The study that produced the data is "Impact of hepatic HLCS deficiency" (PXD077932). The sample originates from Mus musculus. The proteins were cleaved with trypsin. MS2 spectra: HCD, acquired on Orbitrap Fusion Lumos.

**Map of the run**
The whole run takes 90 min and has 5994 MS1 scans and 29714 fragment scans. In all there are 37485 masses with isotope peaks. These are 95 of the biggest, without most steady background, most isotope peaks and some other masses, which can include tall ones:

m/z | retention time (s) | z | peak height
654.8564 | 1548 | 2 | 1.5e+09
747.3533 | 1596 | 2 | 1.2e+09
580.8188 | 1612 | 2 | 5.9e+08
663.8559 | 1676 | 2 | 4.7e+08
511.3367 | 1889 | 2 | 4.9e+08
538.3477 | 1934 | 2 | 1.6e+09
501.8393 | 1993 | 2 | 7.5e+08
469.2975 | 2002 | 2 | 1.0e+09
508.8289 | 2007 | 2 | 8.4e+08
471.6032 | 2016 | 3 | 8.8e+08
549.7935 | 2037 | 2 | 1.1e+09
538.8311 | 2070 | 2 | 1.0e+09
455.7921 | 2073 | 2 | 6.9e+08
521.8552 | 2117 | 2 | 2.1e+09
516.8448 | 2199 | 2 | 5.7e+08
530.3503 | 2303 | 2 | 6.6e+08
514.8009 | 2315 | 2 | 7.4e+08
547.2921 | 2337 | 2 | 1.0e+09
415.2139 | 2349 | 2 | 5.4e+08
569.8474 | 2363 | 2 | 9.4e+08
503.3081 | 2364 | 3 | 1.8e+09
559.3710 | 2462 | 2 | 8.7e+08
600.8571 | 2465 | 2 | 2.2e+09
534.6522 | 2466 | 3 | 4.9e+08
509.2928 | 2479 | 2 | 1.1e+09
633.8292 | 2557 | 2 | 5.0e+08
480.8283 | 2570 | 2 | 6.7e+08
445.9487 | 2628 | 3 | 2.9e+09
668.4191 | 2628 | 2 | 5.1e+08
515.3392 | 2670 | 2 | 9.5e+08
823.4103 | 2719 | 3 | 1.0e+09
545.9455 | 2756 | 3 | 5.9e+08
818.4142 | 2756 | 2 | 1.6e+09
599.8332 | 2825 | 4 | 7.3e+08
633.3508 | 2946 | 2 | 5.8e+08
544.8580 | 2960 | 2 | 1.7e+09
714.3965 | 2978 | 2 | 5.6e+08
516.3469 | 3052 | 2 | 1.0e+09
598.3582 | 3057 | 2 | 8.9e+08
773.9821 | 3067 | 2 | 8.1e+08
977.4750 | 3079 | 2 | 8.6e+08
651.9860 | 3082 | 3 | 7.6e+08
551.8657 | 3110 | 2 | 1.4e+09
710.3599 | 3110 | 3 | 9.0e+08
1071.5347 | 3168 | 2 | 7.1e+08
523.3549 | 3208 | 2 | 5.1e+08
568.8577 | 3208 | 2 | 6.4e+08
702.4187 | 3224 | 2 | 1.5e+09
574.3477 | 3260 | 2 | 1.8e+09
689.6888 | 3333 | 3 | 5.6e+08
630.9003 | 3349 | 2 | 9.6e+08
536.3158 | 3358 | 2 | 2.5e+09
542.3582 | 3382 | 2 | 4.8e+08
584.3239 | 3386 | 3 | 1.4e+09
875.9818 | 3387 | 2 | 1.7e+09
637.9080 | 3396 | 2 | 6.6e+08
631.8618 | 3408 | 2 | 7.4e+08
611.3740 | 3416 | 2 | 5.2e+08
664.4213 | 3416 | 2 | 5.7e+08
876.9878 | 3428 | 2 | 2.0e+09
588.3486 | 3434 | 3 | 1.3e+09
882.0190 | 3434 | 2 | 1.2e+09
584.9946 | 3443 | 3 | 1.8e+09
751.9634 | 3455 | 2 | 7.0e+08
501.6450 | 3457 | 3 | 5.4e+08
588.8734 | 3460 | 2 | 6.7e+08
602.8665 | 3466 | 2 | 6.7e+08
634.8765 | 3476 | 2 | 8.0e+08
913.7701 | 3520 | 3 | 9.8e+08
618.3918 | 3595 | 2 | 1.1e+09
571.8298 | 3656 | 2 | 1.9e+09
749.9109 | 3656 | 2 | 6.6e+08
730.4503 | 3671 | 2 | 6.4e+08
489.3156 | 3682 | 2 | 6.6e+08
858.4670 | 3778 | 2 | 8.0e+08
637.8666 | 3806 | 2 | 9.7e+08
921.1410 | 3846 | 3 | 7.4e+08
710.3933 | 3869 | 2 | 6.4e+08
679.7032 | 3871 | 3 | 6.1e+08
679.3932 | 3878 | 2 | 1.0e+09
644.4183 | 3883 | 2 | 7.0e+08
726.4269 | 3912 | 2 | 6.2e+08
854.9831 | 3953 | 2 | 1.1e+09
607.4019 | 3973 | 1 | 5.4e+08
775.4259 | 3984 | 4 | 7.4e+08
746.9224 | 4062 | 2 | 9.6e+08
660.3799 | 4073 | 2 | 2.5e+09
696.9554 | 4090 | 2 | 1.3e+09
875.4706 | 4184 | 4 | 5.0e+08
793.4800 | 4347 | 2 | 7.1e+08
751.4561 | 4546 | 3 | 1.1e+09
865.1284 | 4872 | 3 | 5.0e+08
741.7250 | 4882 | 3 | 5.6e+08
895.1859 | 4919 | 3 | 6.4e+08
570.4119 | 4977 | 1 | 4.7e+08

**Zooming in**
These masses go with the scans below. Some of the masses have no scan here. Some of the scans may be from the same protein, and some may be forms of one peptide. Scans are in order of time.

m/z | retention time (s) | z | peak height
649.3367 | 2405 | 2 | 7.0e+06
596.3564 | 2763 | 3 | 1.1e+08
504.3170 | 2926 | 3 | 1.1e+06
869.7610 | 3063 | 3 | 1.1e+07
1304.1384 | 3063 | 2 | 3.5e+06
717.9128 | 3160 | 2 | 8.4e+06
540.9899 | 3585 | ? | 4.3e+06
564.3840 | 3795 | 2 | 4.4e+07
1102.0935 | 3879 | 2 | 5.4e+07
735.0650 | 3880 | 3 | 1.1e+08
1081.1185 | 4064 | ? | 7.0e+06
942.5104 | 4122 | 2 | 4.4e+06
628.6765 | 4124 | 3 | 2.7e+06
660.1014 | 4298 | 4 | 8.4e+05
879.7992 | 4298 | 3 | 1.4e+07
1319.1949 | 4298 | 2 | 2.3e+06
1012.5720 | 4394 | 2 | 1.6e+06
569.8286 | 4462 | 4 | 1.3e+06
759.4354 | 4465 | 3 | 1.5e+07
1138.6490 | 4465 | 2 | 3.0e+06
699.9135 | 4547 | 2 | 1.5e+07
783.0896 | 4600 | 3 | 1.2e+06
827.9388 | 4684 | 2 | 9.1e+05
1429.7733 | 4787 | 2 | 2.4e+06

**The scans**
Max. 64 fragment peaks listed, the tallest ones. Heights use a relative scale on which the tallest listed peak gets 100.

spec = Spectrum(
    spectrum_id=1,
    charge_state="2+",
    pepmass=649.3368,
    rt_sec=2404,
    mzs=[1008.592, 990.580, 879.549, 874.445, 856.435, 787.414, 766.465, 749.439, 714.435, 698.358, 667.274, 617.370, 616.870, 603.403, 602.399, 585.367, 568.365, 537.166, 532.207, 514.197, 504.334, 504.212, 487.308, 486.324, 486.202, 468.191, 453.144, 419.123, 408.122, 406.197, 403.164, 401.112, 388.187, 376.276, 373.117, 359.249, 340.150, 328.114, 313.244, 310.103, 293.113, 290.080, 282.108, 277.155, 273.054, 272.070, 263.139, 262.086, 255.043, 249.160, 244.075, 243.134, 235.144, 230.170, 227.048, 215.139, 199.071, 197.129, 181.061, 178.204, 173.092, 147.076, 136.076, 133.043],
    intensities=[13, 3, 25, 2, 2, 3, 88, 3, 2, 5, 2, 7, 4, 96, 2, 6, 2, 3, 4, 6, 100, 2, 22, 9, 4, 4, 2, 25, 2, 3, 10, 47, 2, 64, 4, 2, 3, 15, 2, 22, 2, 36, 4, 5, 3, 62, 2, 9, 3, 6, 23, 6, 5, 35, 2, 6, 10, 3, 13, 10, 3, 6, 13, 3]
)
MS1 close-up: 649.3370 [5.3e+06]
Assignments: Imm-C(cam) 133.04, Imm-Y 136.08, int EL-28 215.14, tag ion 230.17, int YV-28 235.14, int EL 243.13, int LY-28 249.16, a2 262.09, int YV 263.14, b2-18 272.07, int LY 277.16, b2 290.08, y1-17 359.25, y1 376.28, int ELY-18 388.19, b3-18 401.11, int C[Carbamidomethyl]EL 403.16, int ELY 406.20, b3 419.12, y2-18 486.32, y2-17 487.31, a4 504.21, y2 504.33, b4-18 514.20, b4 532.21, y3 603.40, y4-17 749.44, y4 766.47, y5 879.55, y6-18 990.58, y6 1008.59
Candidate: EC[Carbamidomethyl]ELYVQK[TMT6plex]
Chance of being right: 99%
Close rivals: none found
From: cAMP-dependent protein kinase type I-alpha regulatory subunit (Prkar1a, Q9DBC7)

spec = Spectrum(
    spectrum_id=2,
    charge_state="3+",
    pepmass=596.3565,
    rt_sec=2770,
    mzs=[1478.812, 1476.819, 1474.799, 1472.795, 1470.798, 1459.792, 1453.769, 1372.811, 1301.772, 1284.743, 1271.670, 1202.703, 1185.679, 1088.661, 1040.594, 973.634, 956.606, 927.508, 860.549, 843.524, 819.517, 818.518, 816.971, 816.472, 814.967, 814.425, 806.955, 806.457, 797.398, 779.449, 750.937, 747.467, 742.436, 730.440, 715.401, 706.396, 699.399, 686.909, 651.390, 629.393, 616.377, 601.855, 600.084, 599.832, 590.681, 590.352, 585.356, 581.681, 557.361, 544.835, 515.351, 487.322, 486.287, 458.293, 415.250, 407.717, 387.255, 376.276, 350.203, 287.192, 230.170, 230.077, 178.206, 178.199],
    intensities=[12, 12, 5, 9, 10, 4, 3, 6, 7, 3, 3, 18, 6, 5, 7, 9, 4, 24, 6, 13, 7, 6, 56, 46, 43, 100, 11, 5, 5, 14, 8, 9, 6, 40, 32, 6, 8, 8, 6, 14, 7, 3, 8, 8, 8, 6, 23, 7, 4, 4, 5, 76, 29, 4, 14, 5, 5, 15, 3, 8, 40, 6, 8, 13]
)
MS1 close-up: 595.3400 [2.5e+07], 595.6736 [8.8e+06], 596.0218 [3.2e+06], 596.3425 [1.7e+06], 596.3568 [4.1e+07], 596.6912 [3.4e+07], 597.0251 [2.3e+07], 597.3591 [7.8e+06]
Assignments: int ND 230.08, tag ion 230.17, b1 287.19, y1 376.28, a2 387.26, b2 415.25, a3 458.29, b3 486.29, y6^2 487.32, y2-17 515.35, y7^2 544.84, a4 557.36, b4 585.36, parent-18^3 590.35, parent-17^3 590.68, y8^2 601.86, y3-17 629.39, y9^2 651.39, y10^2 686.91, b5 699.40, b11^2 706.40, y4-17 730.44, y4 747.47, y11^2 750.94, b6-17 797.40, b6 814.43, y5-17 843.52, y5 860.55, b7 927.51, y6-17 956.61, y6 973.63, b8 1040.59, y7 1088.66, y8-17 1185.68, y8 1202.70, y9-17 1284.74, y9 1301.77, y10 1372.81
Candidate: [TMT6plex]-GQAVNDLITNRK[TMT6plex]
Chance of being right: 99%
Close rivals: none found
From: Carboxylesterase 1F (Ces1f, Q91WU0)

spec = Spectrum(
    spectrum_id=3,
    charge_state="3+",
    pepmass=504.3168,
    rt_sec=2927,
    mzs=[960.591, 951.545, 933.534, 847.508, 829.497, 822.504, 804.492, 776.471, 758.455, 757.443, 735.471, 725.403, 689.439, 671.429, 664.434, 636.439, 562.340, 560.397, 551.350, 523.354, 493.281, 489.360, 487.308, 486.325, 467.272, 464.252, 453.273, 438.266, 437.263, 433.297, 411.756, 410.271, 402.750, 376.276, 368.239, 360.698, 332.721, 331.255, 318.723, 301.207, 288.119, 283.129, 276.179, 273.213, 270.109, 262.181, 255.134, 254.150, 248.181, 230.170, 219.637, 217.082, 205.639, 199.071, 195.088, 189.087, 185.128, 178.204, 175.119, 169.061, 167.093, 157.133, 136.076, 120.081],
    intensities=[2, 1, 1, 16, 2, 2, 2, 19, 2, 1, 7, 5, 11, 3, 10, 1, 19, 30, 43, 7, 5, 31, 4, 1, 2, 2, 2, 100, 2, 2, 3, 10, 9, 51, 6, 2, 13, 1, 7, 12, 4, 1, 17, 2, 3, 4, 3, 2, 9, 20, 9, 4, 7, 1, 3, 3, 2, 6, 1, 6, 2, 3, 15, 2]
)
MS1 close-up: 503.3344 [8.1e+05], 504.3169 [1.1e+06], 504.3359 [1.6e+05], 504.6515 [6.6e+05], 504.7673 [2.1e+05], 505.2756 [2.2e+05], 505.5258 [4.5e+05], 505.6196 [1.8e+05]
Assignments: int LA-28 157.13, int LA 185.13, int SE-28 189.09, int SE-18 199.07, int SE 217.08, b2^2 219.64, tag ion 230.17, int ASE-18 270.11, a1 273.21, b3^2 276.18, int ASE 288.12, b1 301.21, b4^2 332.72, b5^2 368.24, y1 376.28, b6-18^2 402.75, a2 410.27, b6^2 411.76, b2 438.27, b7-18^2 467.27, y2 489.36, a3 523.35, b3 551.35, y3 560.40, a4 636.44, b4 664.43, y4-18 671.43, y4 689.44, b5 735.47, y5-18 758.46, y5 776.47, b6-18 804.49, b6 822.50, y6-18 829.50, y6 847.51, b7-18 933.53, b7 951.55, y7 960.59
Candidate: [TMT6plex]-AHILASEALK[TMT6plex]
Chance of being right: 99%
Close rivals: none found
From: Short-chain dehydrogenase/reductase family 42E member 1 (Sdr42e1, Q9D665)

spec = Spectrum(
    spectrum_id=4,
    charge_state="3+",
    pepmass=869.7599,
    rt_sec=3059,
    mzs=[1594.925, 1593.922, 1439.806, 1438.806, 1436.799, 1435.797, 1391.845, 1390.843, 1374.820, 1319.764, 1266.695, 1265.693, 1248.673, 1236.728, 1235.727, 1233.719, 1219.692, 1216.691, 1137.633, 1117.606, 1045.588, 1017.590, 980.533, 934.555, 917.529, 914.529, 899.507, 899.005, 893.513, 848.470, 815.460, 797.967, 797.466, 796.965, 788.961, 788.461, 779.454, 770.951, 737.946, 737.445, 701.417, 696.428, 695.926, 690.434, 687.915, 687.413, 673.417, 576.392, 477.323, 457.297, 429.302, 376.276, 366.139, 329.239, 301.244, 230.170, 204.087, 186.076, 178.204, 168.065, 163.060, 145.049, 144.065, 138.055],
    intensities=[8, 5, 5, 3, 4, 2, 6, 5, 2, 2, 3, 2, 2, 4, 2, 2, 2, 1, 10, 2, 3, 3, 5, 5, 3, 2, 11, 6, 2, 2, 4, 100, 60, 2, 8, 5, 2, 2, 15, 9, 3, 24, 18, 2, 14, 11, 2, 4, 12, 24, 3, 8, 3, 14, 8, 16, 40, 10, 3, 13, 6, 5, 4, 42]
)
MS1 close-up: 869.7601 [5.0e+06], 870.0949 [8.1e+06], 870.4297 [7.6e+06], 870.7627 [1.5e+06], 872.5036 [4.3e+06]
Assignments: HexNAc fragment 138.06, HexNAc fragment 144.07, HexNAc-2H2O 168.07, HexNAc-H2O 186.08, HexNAc 204.09, tag ion 230.17, a1 301.24, b1 329.24, HexHexNAc 366.14, y1 376.28, a2 429.30, b2 457.30, y2 477.32, y3 576.39, y4 690.43, Y0^2 695.93, Y0^2 iso1 696.43, b4 701.42, b5 815.46, Y2^2 899.01, Y2^2 iso1 899.51, b6 914.53, y6-17 917.53, y6 934.56, y7-17 1045.59, Y0 1390.84, Y0 iso1 1391.85, Y1 1593.92, Y1 iso1 1594.93
Candidate: [TMT6plex]-VQPFN[Glycan:HexNAc2Hex5]VTK[TMT6plex]
Chance of being right: 90%
Close rivals: none found
From: Lysosome-associated membrane glycoprotein 2 (Lamp2, P17047)

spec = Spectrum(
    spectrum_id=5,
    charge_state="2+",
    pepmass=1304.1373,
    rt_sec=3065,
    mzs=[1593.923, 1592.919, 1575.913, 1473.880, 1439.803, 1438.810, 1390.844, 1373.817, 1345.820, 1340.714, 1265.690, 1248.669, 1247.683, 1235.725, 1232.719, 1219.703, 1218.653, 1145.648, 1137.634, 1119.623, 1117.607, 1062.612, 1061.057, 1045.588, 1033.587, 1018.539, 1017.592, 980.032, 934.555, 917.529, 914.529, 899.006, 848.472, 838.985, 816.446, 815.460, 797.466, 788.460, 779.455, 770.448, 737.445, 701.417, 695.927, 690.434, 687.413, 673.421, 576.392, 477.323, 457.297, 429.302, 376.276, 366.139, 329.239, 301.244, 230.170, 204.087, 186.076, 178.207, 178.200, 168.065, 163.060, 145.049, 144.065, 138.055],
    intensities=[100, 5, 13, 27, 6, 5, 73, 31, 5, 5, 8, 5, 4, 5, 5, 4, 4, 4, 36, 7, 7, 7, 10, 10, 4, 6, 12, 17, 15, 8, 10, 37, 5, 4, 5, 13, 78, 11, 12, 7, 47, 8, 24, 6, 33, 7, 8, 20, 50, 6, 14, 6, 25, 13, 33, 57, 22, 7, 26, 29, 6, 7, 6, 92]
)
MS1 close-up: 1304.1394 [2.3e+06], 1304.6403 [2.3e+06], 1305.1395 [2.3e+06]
Assignments: HexNAc fragment 138.06, HexNAc fragment 144.07, HexNAc-2H2O 168.07, HexNAc-H2O 186.08, HexNAc 204.09, tag ion 230.17, a1 301.24, b1 329.24, HexHexNAc 366.14, y1 376.28, a2 429.30, b2 457.30, y2 477.32, y3 576.39, a4 673.42, y4 690.43, Y0^2 695.93, b4 701.42, b5 815.46, Y2^2 899.01, b6 914.53, y6-17 917.53, y6 934.56, Y3^2 980.03, y7-17 1045.59, Y4^2 1061.06, y7 1062.61, Y0 1390.84, Y1 1593.92
Candidate: [TMT6plex]-VQPFN[Glycan:HexNAc2Hex5]VTK[TMT6plex]
Chance of being right: 90%
Close rivals: none found
From: Lysosome-associated membrane glycoprotein 2 (Lamp2, P17047)

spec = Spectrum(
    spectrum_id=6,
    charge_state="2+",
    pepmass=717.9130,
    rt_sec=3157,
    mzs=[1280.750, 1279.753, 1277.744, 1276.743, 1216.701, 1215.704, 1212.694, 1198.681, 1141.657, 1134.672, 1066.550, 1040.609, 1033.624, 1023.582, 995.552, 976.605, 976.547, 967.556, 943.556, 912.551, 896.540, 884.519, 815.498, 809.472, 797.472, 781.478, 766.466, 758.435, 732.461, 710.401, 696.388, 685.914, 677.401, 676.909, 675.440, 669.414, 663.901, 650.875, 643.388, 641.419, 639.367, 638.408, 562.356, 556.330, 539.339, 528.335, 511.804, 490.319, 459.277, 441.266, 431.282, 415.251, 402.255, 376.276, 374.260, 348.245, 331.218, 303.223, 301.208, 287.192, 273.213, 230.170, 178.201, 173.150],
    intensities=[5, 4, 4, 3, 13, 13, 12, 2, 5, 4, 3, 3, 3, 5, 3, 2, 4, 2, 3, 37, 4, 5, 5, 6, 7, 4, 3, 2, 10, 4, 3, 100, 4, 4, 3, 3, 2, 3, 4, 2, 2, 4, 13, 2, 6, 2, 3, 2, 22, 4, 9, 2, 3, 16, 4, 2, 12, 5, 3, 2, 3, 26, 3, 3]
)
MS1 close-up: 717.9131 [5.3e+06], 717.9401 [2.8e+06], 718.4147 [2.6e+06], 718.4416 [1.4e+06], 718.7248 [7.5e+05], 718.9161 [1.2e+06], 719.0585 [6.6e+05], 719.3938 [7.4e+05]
Assignments: tag ion 230.17, a1 303.22, b1 331.22, y1 376.28, a2 431.28, b2-18 441.27, b2 459.28, a3 528.34, b3 556.33, y2 562.36, b4-64 639.37, y3 675.44, parent-64^2 685.91, b5-64 696.39, y4 732.46, b6-64 809.47, y5-64 815.50, y6-64 912.55, y6 976.55, b7-64 995.55, y7-64 1040.61
Candidate: [TMT6plex]-TQPM[Oxidation]GLWK[TMT6plex]
Chance of being right: 99%
Close rivals: none found
From: Alpha-methylacyl-CoA racemase (Amacr, O09174)

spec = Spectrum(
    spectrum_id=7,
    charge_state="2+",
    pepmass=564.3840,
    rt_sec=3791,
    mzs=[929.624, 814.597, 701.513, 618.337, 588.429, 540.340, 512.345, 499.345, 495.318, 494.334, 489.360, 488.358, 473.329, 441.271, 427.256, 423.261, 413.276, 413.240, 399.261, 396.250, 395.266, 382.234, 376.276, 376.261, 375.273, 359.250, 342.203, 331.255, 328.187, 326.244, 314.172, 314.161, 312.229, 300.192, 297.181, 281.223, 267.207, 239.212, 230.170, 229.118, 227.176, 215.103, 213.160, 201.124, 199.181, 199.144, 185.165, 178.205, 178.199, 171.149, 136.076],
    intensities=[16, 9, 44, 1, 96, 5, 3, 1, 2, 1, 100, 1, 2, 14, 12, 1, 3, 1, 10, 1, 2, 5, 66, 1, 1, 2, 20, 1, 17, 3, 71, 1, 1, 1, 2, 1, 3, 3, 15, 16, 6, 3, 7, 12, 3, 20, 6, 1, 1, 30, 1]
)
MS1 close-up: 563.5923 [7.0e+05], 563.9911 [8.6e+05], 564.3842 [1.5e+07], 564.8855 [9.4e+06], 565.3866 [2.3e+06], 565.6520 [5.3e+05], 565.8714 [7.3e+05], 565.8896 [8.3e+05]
Assignments: a2 171.15, int LV-28 185.17, b2 199.14, int LL-28 199.18, int DL-28 201.12, int LV 213.16, int VD 215.10, int LL 227.18, int DL 229.12, tag ion 230.17, b3 314.17, int LLV 326.24, int VDL 328.19, int DLL 342.20, y1-17 359.25, y1 376.28, a4 399.26, b4 427.26, int VDLL 441.27, y2 489.36, a5 512.35, b5 540.34, y3 588.43, y4 701.51, y5 814.60, y6 929.62
Candidate: VVDLLVIK[TMT6plex]
Chance of being right: 99%
Close rivals: none found
From: NADH dehydrogenase [ubiquinone] 1 alpha subcomplex subunit 6 (Ndufa6, Q9CQZ5)

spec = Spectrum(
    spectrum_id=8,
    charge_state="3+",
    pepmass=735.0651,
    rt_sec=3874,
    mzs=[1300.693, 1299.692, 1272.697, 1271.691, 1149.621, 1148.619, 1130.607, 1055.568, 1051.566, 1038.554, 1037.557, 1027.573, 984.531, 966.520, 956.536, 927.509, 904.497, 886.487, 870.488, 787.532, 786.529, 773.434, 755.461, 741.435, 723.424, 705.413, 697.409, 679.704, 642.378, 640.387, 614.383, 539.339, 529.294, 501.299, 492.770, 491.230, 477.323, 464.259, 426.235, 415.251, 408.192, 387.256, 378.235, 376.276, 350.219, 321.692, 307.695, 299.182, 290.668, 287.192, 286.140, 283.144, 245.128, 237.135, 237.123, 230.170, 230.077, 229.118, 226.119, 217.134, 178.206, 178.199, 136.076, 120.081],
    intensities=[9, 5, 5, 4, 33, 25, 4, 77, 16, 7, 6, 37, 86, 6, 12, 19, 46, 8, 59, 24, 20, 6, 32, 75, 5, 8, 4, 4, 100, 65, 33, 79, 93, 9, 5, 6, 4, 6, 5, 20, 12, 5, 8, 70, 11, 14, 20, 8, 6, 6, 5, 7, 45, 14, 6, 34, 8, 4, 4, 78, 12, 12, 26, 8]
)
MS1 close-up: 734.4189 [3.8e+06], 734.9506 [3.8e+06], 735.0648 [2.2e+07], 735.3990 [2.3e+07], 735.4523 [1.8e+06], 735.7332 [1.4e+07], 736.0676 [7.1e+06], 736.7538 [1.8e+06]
Assignments: Imm-F 120.08, Imm-Y 136.08, int PF-28 217.13, int GAP 226.12, int LD 229.12, int DGG 230.08, tag ion 230.17, int PF 245.13, int LDG 286.14, b1 287.19, y1 376.28, a2 387.26, int PFY 408.19, b2 415.25, a3 501.30, b3 529.29, y2 539.34, a4 614.38, y3 640.39, b4 642.38, y4-18 723.42, y4 741.44, b5 755.46, b6 870.49, y5-18 886.49, y5 904.50, b7 927.51, a8 956.54, b8-18 966.52, b8 984.53, a9 1027.57, b9-18 1037.56, b9-18 iso1 1038.55, y6 1051.57, b9 1055.57, y7-18 1130.61, y7 1148.62, y7 iso1 1149.62, a11 1271.69, a11 iso1 1272.70, b11 1299.69
Candidate: [TMT6plex]-GQNILDGGAPFYTTYK[TMT6plex]
Chance of being right: 99%
Close rivals: none found
From: Alpha-methylacyl-CoA racemase (Amacr, O09174)

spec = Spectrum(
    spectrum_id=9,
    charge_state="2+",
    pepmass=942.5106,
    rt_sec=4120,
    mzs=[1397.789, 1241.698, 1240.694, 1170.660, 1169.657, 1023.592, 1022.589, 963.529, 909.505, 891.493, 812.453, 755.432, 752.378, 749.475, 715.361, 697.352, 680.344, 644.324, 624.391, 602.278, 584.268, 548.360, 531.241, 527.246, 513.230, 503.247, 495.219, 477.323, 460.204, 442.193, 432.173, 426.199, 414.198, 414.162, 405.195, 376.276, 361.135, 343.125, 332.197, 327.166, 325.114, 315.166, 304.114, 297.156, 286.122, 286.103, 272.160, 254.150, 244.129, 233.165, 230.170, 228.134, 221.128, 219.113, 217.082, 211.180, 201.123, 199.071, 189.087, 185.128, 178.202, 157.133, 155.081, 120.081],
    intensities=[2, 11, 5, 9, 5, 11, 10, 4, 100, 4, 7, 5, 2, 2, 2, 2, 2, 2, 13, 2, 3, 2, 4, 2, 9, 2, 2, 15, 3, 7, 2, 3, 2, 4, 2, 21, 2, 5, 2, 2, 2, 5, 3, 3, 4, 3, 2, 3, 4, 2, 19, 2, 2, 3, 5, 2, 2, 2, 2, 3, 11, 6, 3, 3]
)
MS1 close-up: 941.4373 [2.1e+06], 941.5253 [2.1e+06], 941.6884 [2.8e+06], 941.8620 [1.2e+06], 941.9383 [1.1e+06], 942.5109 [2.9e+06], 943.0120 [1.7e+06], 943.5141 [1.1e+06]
Assignments: Imm-F 120.08, int PG 155.08, a2 157.13, b2 185.13, int SE-28 189.09, int SE-18 199.07, int IS 201.12, int SE 217.08, int AF 219.11, int GVA 228.13, tag ion 230.17, int SGV 244.13, b3-18 254.15, b3 272.16, int SES-18 286.10, int PGM 286.12, int SES 304.11, int SGVA 315.17, int AFI 332.20, int SESG 361.14, y1 376.28, y2 477.32, b6-18 527.25, y3 624.39, b7 644.32, b8-18 697.35, b8 715.36, y4 755.43, y5 812.45, y6-18 891.49, y6 909.51, y7 1022.59, y7 iso1 1023.59, y8 1169.66, y9 1240.69
Candidate: AISESGVAFIPGMFTK[TMT6plex]
Chance of being right: 99%
Close rivals: none found
From: Carboxylesterase 1F (Ces1f, Q91WU0)

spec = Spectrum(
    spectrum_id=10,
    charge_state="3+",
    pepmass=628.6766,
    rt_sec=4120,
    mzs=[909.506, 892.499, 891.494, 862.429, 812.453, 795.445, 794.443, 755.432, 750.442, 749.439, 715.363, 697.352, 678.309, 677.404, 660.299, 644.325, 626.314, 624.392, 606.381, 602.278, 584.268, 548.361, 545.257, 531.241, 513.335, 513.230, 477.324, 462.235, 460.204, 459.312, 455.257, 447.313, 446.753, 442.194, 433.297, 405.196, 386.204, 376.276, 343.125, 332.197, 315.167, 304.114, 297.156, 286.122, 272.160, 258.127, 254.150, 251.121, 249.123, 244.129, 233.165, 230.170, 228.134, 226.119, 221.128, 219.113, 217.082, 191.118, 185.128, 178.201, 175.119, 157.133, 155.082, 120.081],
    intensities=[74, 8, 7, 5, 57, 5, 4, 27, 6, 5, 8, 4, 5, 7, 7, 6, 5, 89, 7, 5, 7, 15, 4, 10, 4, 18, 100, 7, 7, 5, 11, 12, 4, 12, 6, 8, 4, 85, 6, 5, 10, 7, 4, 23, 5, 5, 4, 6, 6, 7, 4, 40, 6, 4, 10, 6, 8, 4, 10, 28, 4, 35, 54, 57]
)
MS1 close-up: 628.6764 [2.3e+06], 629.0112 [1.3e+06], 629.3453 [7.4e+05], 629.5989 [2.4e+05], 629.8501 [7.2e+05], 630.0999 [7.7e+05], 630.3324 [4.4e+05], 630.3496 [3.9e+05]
The same neutral mass as scan 9, in a different charge state and at about the same time. Recurring here: that scan's b7, b8, y1, y2, y3, y4, y5 and y6.
Assignments: Imm-F 120.08, int PG 155.08, a2 157.13, b2 185.13, int AF-28 191.12, int SE 217.08, int AF 219.11, int FT-28 221.13, int SGV-18 226.12, int GVA 228.13, tag ion 230.17, int SGV 244.13, int FT 249.12, b3-18 254.15, b3 272.16, int PGM 286.12, int SES 304.11, int SGVA 315.17, int AFI 332.20, y1 376.28, y6^2 455.26, y2-18 459.31, y2 477.32, b6 545.26, y3-18 606.38, y3 624.39, b7-18 626.31, b7 644.33, b8-18 697.35, b8 715.36, y4 755.43, y5-18 794.44, y5 812.45, b9 862.43, y6-18 891.49, y6 909.51
Candidate: AISESGVAFIPGMFTK[TMT6plex]
Chance of being right: 99%
Close rivals: none found
From: Carboxylesterase 1F (Ces1f, Q91WU0)

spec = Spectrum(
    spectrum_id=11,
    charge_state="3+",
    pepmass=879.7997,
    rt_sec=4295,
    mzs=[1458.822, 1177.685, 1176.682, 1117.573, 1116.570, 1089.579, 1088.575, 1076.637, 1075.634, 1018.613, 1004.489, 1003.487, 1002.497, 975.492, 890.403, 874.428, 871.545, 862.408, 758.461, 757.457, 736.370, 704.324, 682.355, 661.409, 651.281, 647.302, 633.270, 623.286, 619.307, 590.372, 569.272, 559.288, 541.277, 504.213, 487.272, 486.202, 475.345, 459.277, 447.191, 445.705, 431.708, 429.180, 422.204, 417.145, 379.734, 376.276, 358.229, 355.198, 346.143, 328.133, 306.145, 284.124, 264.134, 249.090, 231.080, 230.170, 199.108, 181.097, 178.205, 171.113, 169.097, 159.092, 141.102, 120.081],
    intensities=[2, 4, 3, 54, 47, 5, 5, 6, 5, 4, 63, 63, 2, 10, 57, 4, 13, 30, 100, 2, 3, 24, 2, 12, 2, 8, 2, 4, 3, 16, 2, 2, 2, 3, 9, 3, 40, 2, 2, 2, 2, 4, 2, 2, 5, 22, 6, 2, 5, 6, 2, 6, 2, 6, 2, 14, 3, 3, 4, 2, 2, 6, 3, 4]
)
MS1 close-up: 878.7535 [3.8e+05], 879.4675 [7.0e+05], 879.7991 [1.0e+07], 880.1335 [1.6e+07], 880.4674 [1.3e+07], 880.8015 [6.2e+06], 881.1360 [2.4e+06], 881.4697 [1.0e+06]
Assignments: Imm-F 120.08, int PA-28 141.10, Imm-W 159.09, int PA 169.10, int PT-28 171.11, int PT-18 181.10, int PT 199.11, tag ion 230.17, int TM[Oxidation]-18 231.08, int TM[Oxidation] 249.09, int PAD 284.12, int TGF 306.15, int PTM[Oxidation]-18 328.13, int PTM[Oxidation] 346.14, b1 358.23, y1 376.28, y5^2 379.73, int PTM[Oxidation]T 447.19, a2 459.28, y2 475.35, b2 487.27, int PTM[Oxidation]TG 504.21, y3 590.37, a3 619.31, b3 647.30, int PTM[Oxidation]TGF 651.28, y4 661.41, b4 704.32, y5 758.46, a5 862.41, y6 871.55, b5 890.40, a6 975.49, b6 1003.49, b6 iso1 1004.49, y7 1018.61, y8 1075.63, y8 iso1 1076.64, a7 1088.58, a7 iso1 1089.58, b7 1116.57, b7 iso1 1117.57, y9 1176.68, y9 iso1 1177.69
Candidate: [TMT6plex]-QEC[Carbamidomethyl]GWLLPTM[Oxidation]TGFLPADVK[TMT6plex]
Chance of being right: 99%
Close rivals: none found
From: Carboxylesterase 1F (Ces1f, Q91WU0)

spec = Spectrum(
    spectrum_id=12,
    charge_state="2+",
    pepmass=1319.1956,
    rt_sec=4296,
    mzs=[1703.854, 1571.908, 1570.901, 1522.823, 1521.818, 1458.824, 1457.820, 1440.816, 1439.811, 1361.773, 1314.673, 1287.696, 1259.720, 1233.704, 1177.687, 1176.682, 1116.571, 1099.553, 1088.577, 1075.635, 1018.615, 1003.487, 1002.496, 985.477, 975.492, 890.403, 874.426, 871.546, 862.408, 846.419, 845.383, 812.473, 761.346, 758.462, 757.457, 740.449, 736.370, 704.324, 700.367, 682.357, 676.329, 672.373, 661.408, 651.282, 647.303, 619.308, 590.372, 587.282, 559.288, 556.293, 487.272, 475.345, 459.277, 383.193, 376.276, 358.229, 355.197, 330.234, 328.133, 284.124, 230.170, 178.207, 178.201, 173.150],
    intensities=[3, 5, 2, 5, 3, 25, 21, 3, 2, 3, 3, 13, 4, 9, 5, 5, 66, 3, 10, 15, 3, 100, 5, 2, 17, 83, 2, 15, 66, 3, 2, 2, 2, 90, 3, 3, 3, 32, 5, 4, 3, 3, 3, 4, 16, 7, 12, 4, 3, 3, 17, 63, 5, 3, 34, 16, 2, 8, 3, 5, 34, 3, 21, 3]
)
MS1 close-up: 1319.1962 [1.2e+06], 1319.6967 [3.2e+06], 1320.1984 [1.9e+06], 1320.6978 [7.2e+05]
The same neutral mass as scan 11, in a different charge state and at about the same time. Shared peaks include that scan's y2, y3, y4, y5, y6, y7, y8 and y9.
Assignments: tag ion 230.17, int PAD 284.12, a1 330.23, b1 358.23, y1 376.28, int PADV 383.19, a2 459.28, y2 475.35, b2 487.27, y3 590.37, a3 619.31, b3 647.30, int PTM[Oxidation]TGF 651.28, y4 661.41, a4 676.33, b4 704.32, y5-18 740.45, y5 758.46, a5 862.41, y6 871.55, b5 890.40, a6 975.49, b6-18 985.48, b6 1003.49, y7 1018.62, y8 1075.64, a7 1088.58, b7-17 1099.55, b7 1116.57, y9 1176.68, y9 iso1 1177.69, y10-64 1259.72, b9 1314.67, y12-64 1457.82, y12-64 iso1 1458.82, y12 1521.82, y12 iso1 1522.82, y13-64 1570.90
Candidate: [TMT6plex]-QEC[Carbamidomethyl]GWLLPTM[Oxidation]TGFLPADVK[TMT6plex]
Chance of being right: 99%
Close rivals: none found
From: Carboxylesterase 1F (Ces1f, Q91WU0)

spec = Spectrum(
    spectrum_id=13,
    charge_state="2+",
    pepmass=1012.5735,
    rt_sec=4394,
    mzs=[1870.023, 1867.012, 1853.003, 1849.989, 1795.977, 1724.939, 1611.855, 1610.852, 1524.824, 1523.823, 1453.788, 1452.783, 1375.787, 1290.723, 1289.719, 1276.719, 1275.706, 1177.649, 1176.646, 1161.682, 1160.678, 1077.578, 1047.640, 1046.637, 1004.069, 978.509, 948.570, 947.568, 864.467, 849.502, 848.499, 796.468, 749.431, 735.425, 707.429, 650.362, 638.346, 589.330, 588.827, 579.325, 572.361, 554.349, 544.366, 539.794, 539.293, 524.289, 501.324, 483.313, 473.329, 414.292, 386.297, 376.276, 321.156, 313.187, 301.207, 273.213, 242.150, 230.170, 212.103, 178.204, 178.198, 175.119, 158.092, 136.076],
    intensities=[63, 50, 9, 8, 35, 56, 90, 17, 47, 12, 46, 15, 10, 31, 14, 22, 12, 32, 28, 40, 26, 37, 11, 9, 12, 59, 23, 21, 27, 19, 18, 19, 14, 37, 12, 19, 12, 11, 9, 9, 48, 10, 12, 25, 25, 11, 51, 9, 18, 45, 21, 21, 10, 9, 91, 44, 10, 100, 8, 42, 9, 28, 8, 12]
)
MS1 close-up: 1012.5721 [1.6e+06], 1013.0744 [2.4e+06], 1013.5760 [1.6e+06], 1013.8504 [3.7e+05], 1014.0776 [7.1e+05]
Assignments: Imm-Y 136.08, y1-17 158.09, y1 175.12, tag ion 230.17, int IQ 242.15, a1 273.21, b1 301.21, int NVV 313.19, y2-17 321.16, a2 386.30, b2 414.29, a3 473.33, b3-18 483.31, b3 501.32, a4 544.37, b4-18 554.35, b4 572.36, y4 579.33, y5 650.36, a5 707.43, b5 735.43, y6 749.43, y7 848.50, y7 iso1 849.50, b6 864.47, y8 947.57, y8 iso1 948.57, b7 978.51, parent-17^2 1004.07, y9 1046.64, y9 iso1 1047.64, b8 1077.58, y10 1160.68, b9 1176.65, b9 iso1 1177.65, b10 1275.71, y11 1289.72, y12 1452.78, y13 1523.82, y14 1610.85
Candidate: [TMT6plex]-ALSAYENVVVVAIQYR
Chance of being right: 99%
Close rivals: none found
From: Carboxylesterase 1F (Ces1f, Q91WU0)

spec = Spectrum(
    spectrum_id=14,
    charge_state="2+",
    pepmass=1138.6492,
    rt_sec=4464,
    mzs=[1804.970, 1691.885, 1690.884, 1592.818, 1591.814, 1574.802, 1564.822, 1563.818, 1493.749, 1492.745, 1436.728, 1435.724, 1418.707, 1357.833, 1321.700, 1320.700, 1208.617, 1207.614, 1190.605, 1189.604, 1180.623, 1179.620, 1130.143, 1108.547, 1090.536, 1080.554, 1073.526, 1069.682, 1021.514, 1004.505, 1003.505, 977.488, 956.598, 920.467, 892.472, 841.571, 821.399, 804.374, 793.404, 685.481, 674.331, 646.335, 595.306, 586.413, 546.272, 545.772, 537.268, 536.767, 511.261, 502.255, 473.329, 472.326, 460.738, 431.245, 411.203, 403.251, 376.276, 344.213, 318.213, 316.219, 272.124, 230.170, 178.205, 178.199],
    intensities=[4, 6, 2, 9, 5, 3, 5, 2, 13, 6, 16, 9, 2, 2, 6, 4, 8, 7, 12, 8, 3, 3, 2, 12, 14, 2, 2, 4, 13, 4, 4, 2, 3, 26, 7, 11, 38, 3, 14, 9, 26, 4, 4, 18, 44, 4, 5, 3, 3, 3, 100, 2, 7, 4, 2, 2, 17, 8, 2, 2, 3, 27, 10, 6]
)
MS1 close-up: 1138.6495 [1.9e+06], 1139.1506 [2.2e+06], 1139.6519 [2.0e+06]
Assignments: tag ion 230.17, int DGV 272.12, a1 316.22, b1 344.21, y1 376.28, a2 403.25, b2 431.25, y2 473.33, b3 546.27, y3 586.41, a4 646.34, b4 674.33, y4 685.48, a5 793.40, b5-17 804.37, b5 821.40, y6 841.57, a6 892.47, b6 920.47, y7 956.60, b7-18 1003.51, b7-18 iso1 1004.51, b7 1021.51, y8 1069.68, a8 1080.55, b8-18 1090.54, b8 1108.55, parent-17^2 1130.14, a9 1179.62, a9 iso1 1180.62, b9-18 1189.60, b9 1207.61, b9 iso1 1208.62, b10 1320.70, b10 iso1 1321.70, b11-17 1418.71, b11 1435.72, b11 iso1 1436.73, b12 1492.75, a13 1563.82, b13-17 1574.80, b13 1591.81, b13 iso1 1592.82, b14 1690.88
Candidate: [TMT6plex]-NSDQFVTSVLDGVVLPK[TMT6plex]
Chance of being right: 99%
Close rivals: none found
From: Carboxylesterase 1F (Ces1f, Q91WU0)

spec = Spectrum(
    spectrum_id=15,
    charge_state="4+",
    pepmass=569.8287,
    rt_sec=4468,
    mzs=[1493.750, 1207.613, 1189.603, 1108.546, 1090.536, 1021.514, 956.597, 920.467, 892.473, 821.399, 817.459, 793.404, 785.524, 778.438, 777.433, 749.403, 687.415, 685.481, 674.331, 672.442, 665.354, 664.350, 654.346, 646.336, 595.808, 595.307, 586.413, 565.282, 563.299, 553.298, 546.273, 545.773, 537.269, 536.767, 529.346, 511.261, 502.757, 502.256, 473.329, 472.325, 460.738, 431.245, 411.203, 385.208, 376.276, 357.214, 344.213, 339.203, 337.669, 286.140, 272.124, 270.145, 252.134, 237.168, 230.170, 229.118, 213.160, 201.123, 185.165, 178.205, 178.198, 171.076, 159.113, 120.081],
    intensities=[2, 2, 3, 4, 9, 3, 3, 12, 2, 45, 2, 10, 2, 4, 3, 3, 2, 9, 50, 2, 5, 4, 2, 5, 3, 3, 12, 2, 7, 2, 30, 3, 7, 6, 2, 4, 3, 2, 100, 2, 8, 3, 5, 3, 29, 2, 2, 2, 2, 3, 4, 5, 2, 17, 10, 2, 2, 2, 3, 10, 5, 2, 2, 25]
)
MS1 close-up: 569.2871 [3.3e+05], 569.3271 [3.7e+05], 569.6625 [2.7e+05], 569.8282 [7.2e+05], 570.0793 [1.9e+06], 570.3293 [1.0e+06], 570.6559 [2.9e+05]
Same neutral mass as scan 14, in a different charge state and at about the same time. Recurring here: that scan's b7, b8, b9, y1, y2, y3, y4 and y7.
Assignments: Imm-F 120.08, int VL-28 185.17, int VT 201.12, int VL 213.16, int LD 229.12, tag ion 230.17, y2^2 237.17, int DGV 272.12, int LDG 286.14, b1 344.21, y1 376.28, int VLDG 385.21, b2 431.25, y2 473.33, b3 546.27, y3 586.41, a4 646.34, b4 674.33, y4 685.48, a5 793.40, b5 821.40, a6 892.47, b6 920.47, y7 956.60, b7 1021.51, b8-18 1090.54, b8 1108.55, b9-18 1189.60, b9 1207.61
Candidate: [TMT6plex]-NSDQFVTSVLDGVVLPK[TMT6plex]
Chance of being right: 99%
Close rivals: none found
From: Carboxylesterase 1F (Ces1f, Q91WU0)
Probable second peptide in the scan: [TMT6plex]-DYGVLLESAGIALR, charge 3, m/z 569.33; its peaks: y4 472.33, y5 529.35, b3 565.28, b4 664.35, y7 687.42, b5 777.43

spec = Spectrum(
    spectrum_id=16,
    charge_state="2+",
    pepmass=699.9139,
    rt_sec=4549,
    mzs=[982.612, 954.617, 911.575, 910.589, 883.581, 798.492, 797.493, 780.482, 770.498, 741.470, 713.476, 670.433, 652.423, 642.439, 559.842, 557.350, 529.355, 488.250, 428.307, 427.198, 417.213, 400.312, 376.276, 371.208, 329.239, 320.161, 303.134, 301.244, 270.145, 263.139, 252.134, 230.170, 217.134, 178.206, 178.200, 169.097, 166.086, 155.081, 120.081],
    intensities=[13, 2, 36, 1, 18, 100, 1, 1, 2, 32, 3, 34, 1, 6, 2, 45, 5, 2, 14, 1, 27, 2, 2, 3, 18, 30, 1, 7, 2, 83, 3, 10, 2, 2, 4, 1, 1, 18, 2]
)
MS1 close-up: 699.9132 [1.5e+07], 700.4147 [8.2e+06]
Assignments: Imm-F 120.08, int PG 155.08, y1 166.09, int AP 169.10, tag ion 230.17, int PGP 252.13, y2 263.14, a1 301.24, y3 320.16, b1 329.24, a2 400.31, y4 417.21, b2 428.31, y5 488.25, a3 529.36, b3 557.35, a4 642.44, b4-18 652.42, b4 670.43, a5 713.48, b5 741.47, a6 770.50, b6-18 780.48, b6 798.49, a7 883.58, b7 911.58, a8 954.62, b8 982.61
Candidate: [TMT6plex]-VVELAGLAPGPF
Chance of being right: 99%
Close rivals: none found
From: Alpha-methylacyl-CoA racemase (Amacr, O09174)

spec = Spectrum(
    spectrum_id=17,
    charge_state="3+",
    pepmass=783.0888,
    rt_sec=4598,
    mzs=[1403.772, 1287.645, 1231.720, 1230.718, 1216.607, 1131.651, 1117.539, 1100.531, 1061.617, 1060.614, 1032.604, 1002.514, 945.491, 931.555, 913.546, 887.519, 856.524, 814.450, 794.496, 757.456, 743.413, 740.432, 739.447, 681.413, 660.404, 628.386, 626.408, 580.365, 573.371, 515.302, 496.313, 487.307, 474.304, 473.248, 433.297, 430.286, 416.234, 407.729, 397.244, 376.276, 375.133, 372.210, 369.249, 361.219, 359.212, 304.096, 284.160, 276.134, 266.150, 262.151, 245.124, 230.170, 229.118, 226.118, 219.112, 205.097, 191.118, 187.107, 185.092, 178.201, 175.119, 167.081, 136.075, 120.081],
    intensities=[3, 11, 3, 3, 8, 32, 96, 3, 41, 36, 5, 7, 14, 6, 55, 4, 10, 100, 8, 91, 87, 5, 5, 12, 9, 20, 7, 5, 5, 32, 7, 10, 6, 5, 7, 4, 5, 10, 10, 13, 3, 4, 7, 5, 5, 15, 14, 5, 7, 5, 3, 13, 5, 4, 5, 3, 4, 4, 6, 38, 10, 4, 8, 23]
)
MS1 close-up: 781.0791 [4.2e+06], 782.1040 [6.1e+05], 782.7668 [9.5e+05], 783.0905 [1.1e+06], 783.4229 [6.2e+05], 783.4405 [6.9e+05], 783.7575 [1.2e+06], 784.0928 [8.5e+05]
Assignments: Imm-F 120.08, int PS-18 167.08, y1 175.12, int PS 185.09, int SV 187.11, int AF-28 191.12, int FG 205.10, int AF 219.11, int LD 229.12, tag ion 230.17, y2-17 245.12, y2 262.15, int VPS-18 266.15, int AFG 276.13, int VPS 284.16, int MGD 304.10, b1 359.21, y3 361.22, int DAMG 375.13, int PSVI 397.24, b2 416.23, y4 474.30, a3 487.31, int PSVIV 496.31, b3 515.30, y5 573.37, b4 628.39, y6 660.40, y7-18 739.45, y7-17 740.43, b5 743.41, y7 757.46, b6 814.45, y8 856.52, y9 913.55, b7 945.49, b8 1002.51, y10 1060.61, y10 iso1 1061.62, b9 1117.54, y11 1131.65, b10 1216.61, y12 1230.72, y12 iso1 1231.72, b11 1287.65
Candidate: [TMT6plex]-EGVLDAMGDVAFGVPSVIVSR
Chance of being right: 99%
Close rivals: none found
From: Carboxylesterase 1F (Ces1f, Q91WU0)

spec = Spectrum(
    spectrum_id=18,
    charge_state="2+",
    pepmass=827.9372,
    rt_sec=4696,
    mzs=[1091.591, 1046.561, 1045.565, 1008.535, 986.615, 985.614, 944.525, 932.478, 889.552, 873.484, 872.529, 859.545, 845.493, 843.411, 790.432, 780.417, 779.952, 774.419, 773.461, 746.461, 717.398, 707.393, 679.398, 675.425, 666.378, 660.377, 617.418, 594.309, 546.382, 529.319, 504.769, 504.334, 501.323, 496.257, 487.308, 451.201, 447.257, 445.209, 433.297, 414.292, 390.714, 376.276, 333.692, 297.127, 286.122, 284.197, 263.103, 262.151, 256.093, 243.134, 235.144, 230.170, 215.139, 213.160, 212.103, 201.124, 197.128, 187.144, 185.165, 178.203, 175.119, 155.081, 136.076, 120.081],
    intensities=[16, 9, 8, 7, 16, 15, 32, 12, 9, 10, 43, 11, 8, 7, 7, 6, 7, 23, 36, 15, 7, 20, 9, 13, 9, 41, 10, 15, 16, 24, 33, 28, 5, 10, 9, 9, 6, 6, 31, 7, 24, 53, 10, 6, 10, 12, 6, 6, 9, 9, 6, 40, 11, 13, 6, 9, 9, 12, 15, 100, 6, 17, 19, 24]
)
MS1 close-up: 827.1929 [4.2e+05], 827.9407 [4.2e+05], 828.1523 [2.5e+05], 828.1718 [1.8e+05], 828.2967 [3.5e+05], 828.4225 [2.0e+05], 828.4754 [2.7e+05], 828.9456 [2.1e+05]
Assignments: Imm-F 120.08, tag ion 230.17, y2 297.13, b2 414.29, y4 451.20, b3 501.32, b5 717.40, b6 774.42, a7 845.49, b7 873.48, b8 944.53, b9 1091.59
Candidate: [TMT6plex]-AISESGVAFIPGMF
Chance of being right: 85%
Close rivals: none found
From: Carboxylesterase 1F (Ces1f, Q91WU0)

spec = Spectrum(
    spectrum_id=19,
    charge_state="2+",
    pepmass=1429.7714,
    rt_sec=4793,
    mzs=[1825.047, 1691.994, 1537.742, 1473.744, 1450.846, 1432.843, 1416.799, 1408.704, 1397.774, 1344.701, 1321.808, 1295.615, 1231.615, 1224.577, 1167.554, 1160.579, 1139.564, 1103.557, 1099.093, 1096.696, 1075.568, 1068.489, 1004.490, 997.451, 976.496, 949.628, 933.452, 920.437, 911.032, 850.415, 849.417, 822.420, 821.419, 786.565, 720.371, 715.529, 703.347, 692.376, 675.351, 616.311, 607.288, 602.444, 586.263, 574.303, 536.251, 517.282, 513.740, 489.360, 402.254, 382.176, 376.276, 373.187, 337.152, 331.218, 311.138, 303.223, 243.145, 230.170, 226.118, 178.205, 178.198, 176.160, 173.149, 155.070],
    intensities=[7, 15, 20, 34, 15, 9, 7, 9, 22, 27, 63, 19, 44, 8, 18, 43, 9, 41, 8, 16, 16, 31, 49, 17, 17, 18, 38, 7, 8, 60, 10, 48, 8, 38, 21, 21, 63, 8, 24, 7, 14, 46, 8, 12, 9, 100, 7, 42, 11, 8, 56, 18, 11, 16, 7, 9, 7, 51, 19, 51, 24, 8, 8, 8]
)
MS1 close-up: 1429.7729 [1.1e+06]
Assignments: int PQ 226.12, tag ion 230.17, a1 303.22, int FY 311.14, b1 331.22, int PQF 373.19, y1 376.28, int FYA 382.18, b2 402.25, y2 489.36, b3 517.28, int PQFY 536.25, b4 574.30, y3 602.44, int PQFYA 607.29, a5 675.35, b5 703.35, y4 715.53, int PQFYAL 720.37, y5 786.57, a6 822.42, b6 850.42, b7-64 933.45, y6 949.63, b7 997.45, b8-64 1004.49, b8 1068.49, y7 1096.70, b9-64 1103.56, a9 1139.56, b10-64 1160.58, b9 1167.55, b10 1224.58, b11-64 1231.62, b11 1295.62, y9 1321.81, b12-64 1344.70, parent-64^2 1397.77, b12 1408.70, y10-18 1432.84, y10 1450.85, b13-64 1473.74, b13 1537.74, y13 1691.99
Candidate: [TMT6plex]-TADGEFM[Oxidation]AVGAIEPQFYALLLK[TMT6plex]
Chance of being right: 99%
Close rivals: none found
From: Alpha-methylacyl-CoA racemase (Amacr, O09174)

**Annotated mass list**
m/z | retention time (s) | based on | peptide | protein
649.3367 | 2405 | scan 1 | EC[Carbamidomethyl]ELYVQK[TMT6plex] | Prkar1a
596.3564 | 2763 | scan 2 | [TMT6plex]-GQAVNDLITNRK[TMT6plex] | Ces1f
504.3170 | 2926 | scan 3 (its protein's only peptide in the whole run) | [TMT6plex]-AHILASEALK[TMT6plex] | Sdr42e1 (rests on one peptide)
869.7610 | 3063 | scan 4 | [TMT6plex]-VQPFN[Glycan:HexNAc2Hex5]VTK[TMT6plex] | Lamp2
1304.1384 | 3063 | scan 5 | [TMT6plex]-VQPFN[Glycan:HexNAc2Hex5]VTK[TMT6plex] | Lamp2
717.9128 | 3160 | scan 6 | [TMT6plex]-TQPM[Oxidation]GLWK[TMT6plex] | Amacr
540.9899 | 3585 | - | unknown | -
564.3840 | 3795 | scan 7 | VVDLLVIK[TMT6plex] | Ndufa6
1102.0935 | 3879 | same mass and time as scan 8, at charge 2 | [TMT6plex]-GQNILDGGAPFYTTYK[TMT6plex] | Amacr
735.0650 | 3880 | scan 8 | [TMT6plex]-GQNILDGGAPFYTTYK[TMT6plex] | Amacr
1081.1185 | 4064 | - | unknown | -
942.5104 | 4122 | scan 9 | AISESGVAFIPGMFTK[TMT6plex] | Ces1f
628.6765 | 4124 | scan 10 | AISESGVAFIPGMFTK[TMT6plex] | Ces1f
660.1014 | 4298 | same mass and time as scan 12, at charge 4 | [TMT6plex]-QEC[Carbamidomethyl]GWLLPTM[Oxidation]TGFLPADVK[TMT6plex] | Ces1f
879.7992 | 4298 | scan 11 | [TMT6plex]-QEC[Carbamidomethyl]GWLLPTM[Oxidation]TGFLPADVK[TMT6plex] | Ces1f
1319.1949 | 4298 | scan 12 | [TMT6plex]-QEC[Carbamidomethyl]GWLLPTM[Oxidation]TGFLPADVK[TMT6plex] | Ces1f
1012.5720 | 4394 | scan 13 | [TMT6plex]-ALSAYENVVVVAIQYR | Ces1f
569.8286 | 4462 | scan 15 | [TMT6plex]-NSDQFVTSVLDGVVLPK[TMT6plex] | Ces1f
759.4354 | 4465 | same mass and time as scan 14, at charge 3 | [TMT6plex]-NSDQFVTSVLDGVVLPK[TMT6plex] | Ces1f
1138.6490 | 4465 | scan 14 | [TMT6plex]-NSDQFVTSVLDGVVLPK[TMT6plex] | Ces1f
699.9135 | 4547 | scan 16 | [TMT6plex]-VVELAGLAPGPF | Amacr
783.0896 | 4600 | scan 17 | [TMT6plex]-EGVLDAMGDVAFGVPSVIVSR | Ces1f
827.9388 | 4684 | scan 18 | [TMT6plex]-AISESGVAFIPGMF | Ces1f
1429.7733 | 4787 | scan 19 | [TMT6plex]-TADGEFM[Oxidation]AVGAIEPQFYALLLK[TMT6plex] | Amacr

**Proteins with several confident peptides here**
- Scans 2, 9, 10, 11, 12, 13, 14, 15, 17 and 18: 7 peptides of Carboxylesterase 1F (Ces1f, Q91WU0). These scans cover residues 94-105, 156-171, 243-258, 313-329, 352-370 and 413-433 of its 561 residues.
- Scans 6, 8, 16 and 19: 4 peptides of Alpha-methylacyl-CoA racemase (Amacr, O09174). These scans cover residues 8-19, 197-204 and 208-245 of its 381 residues.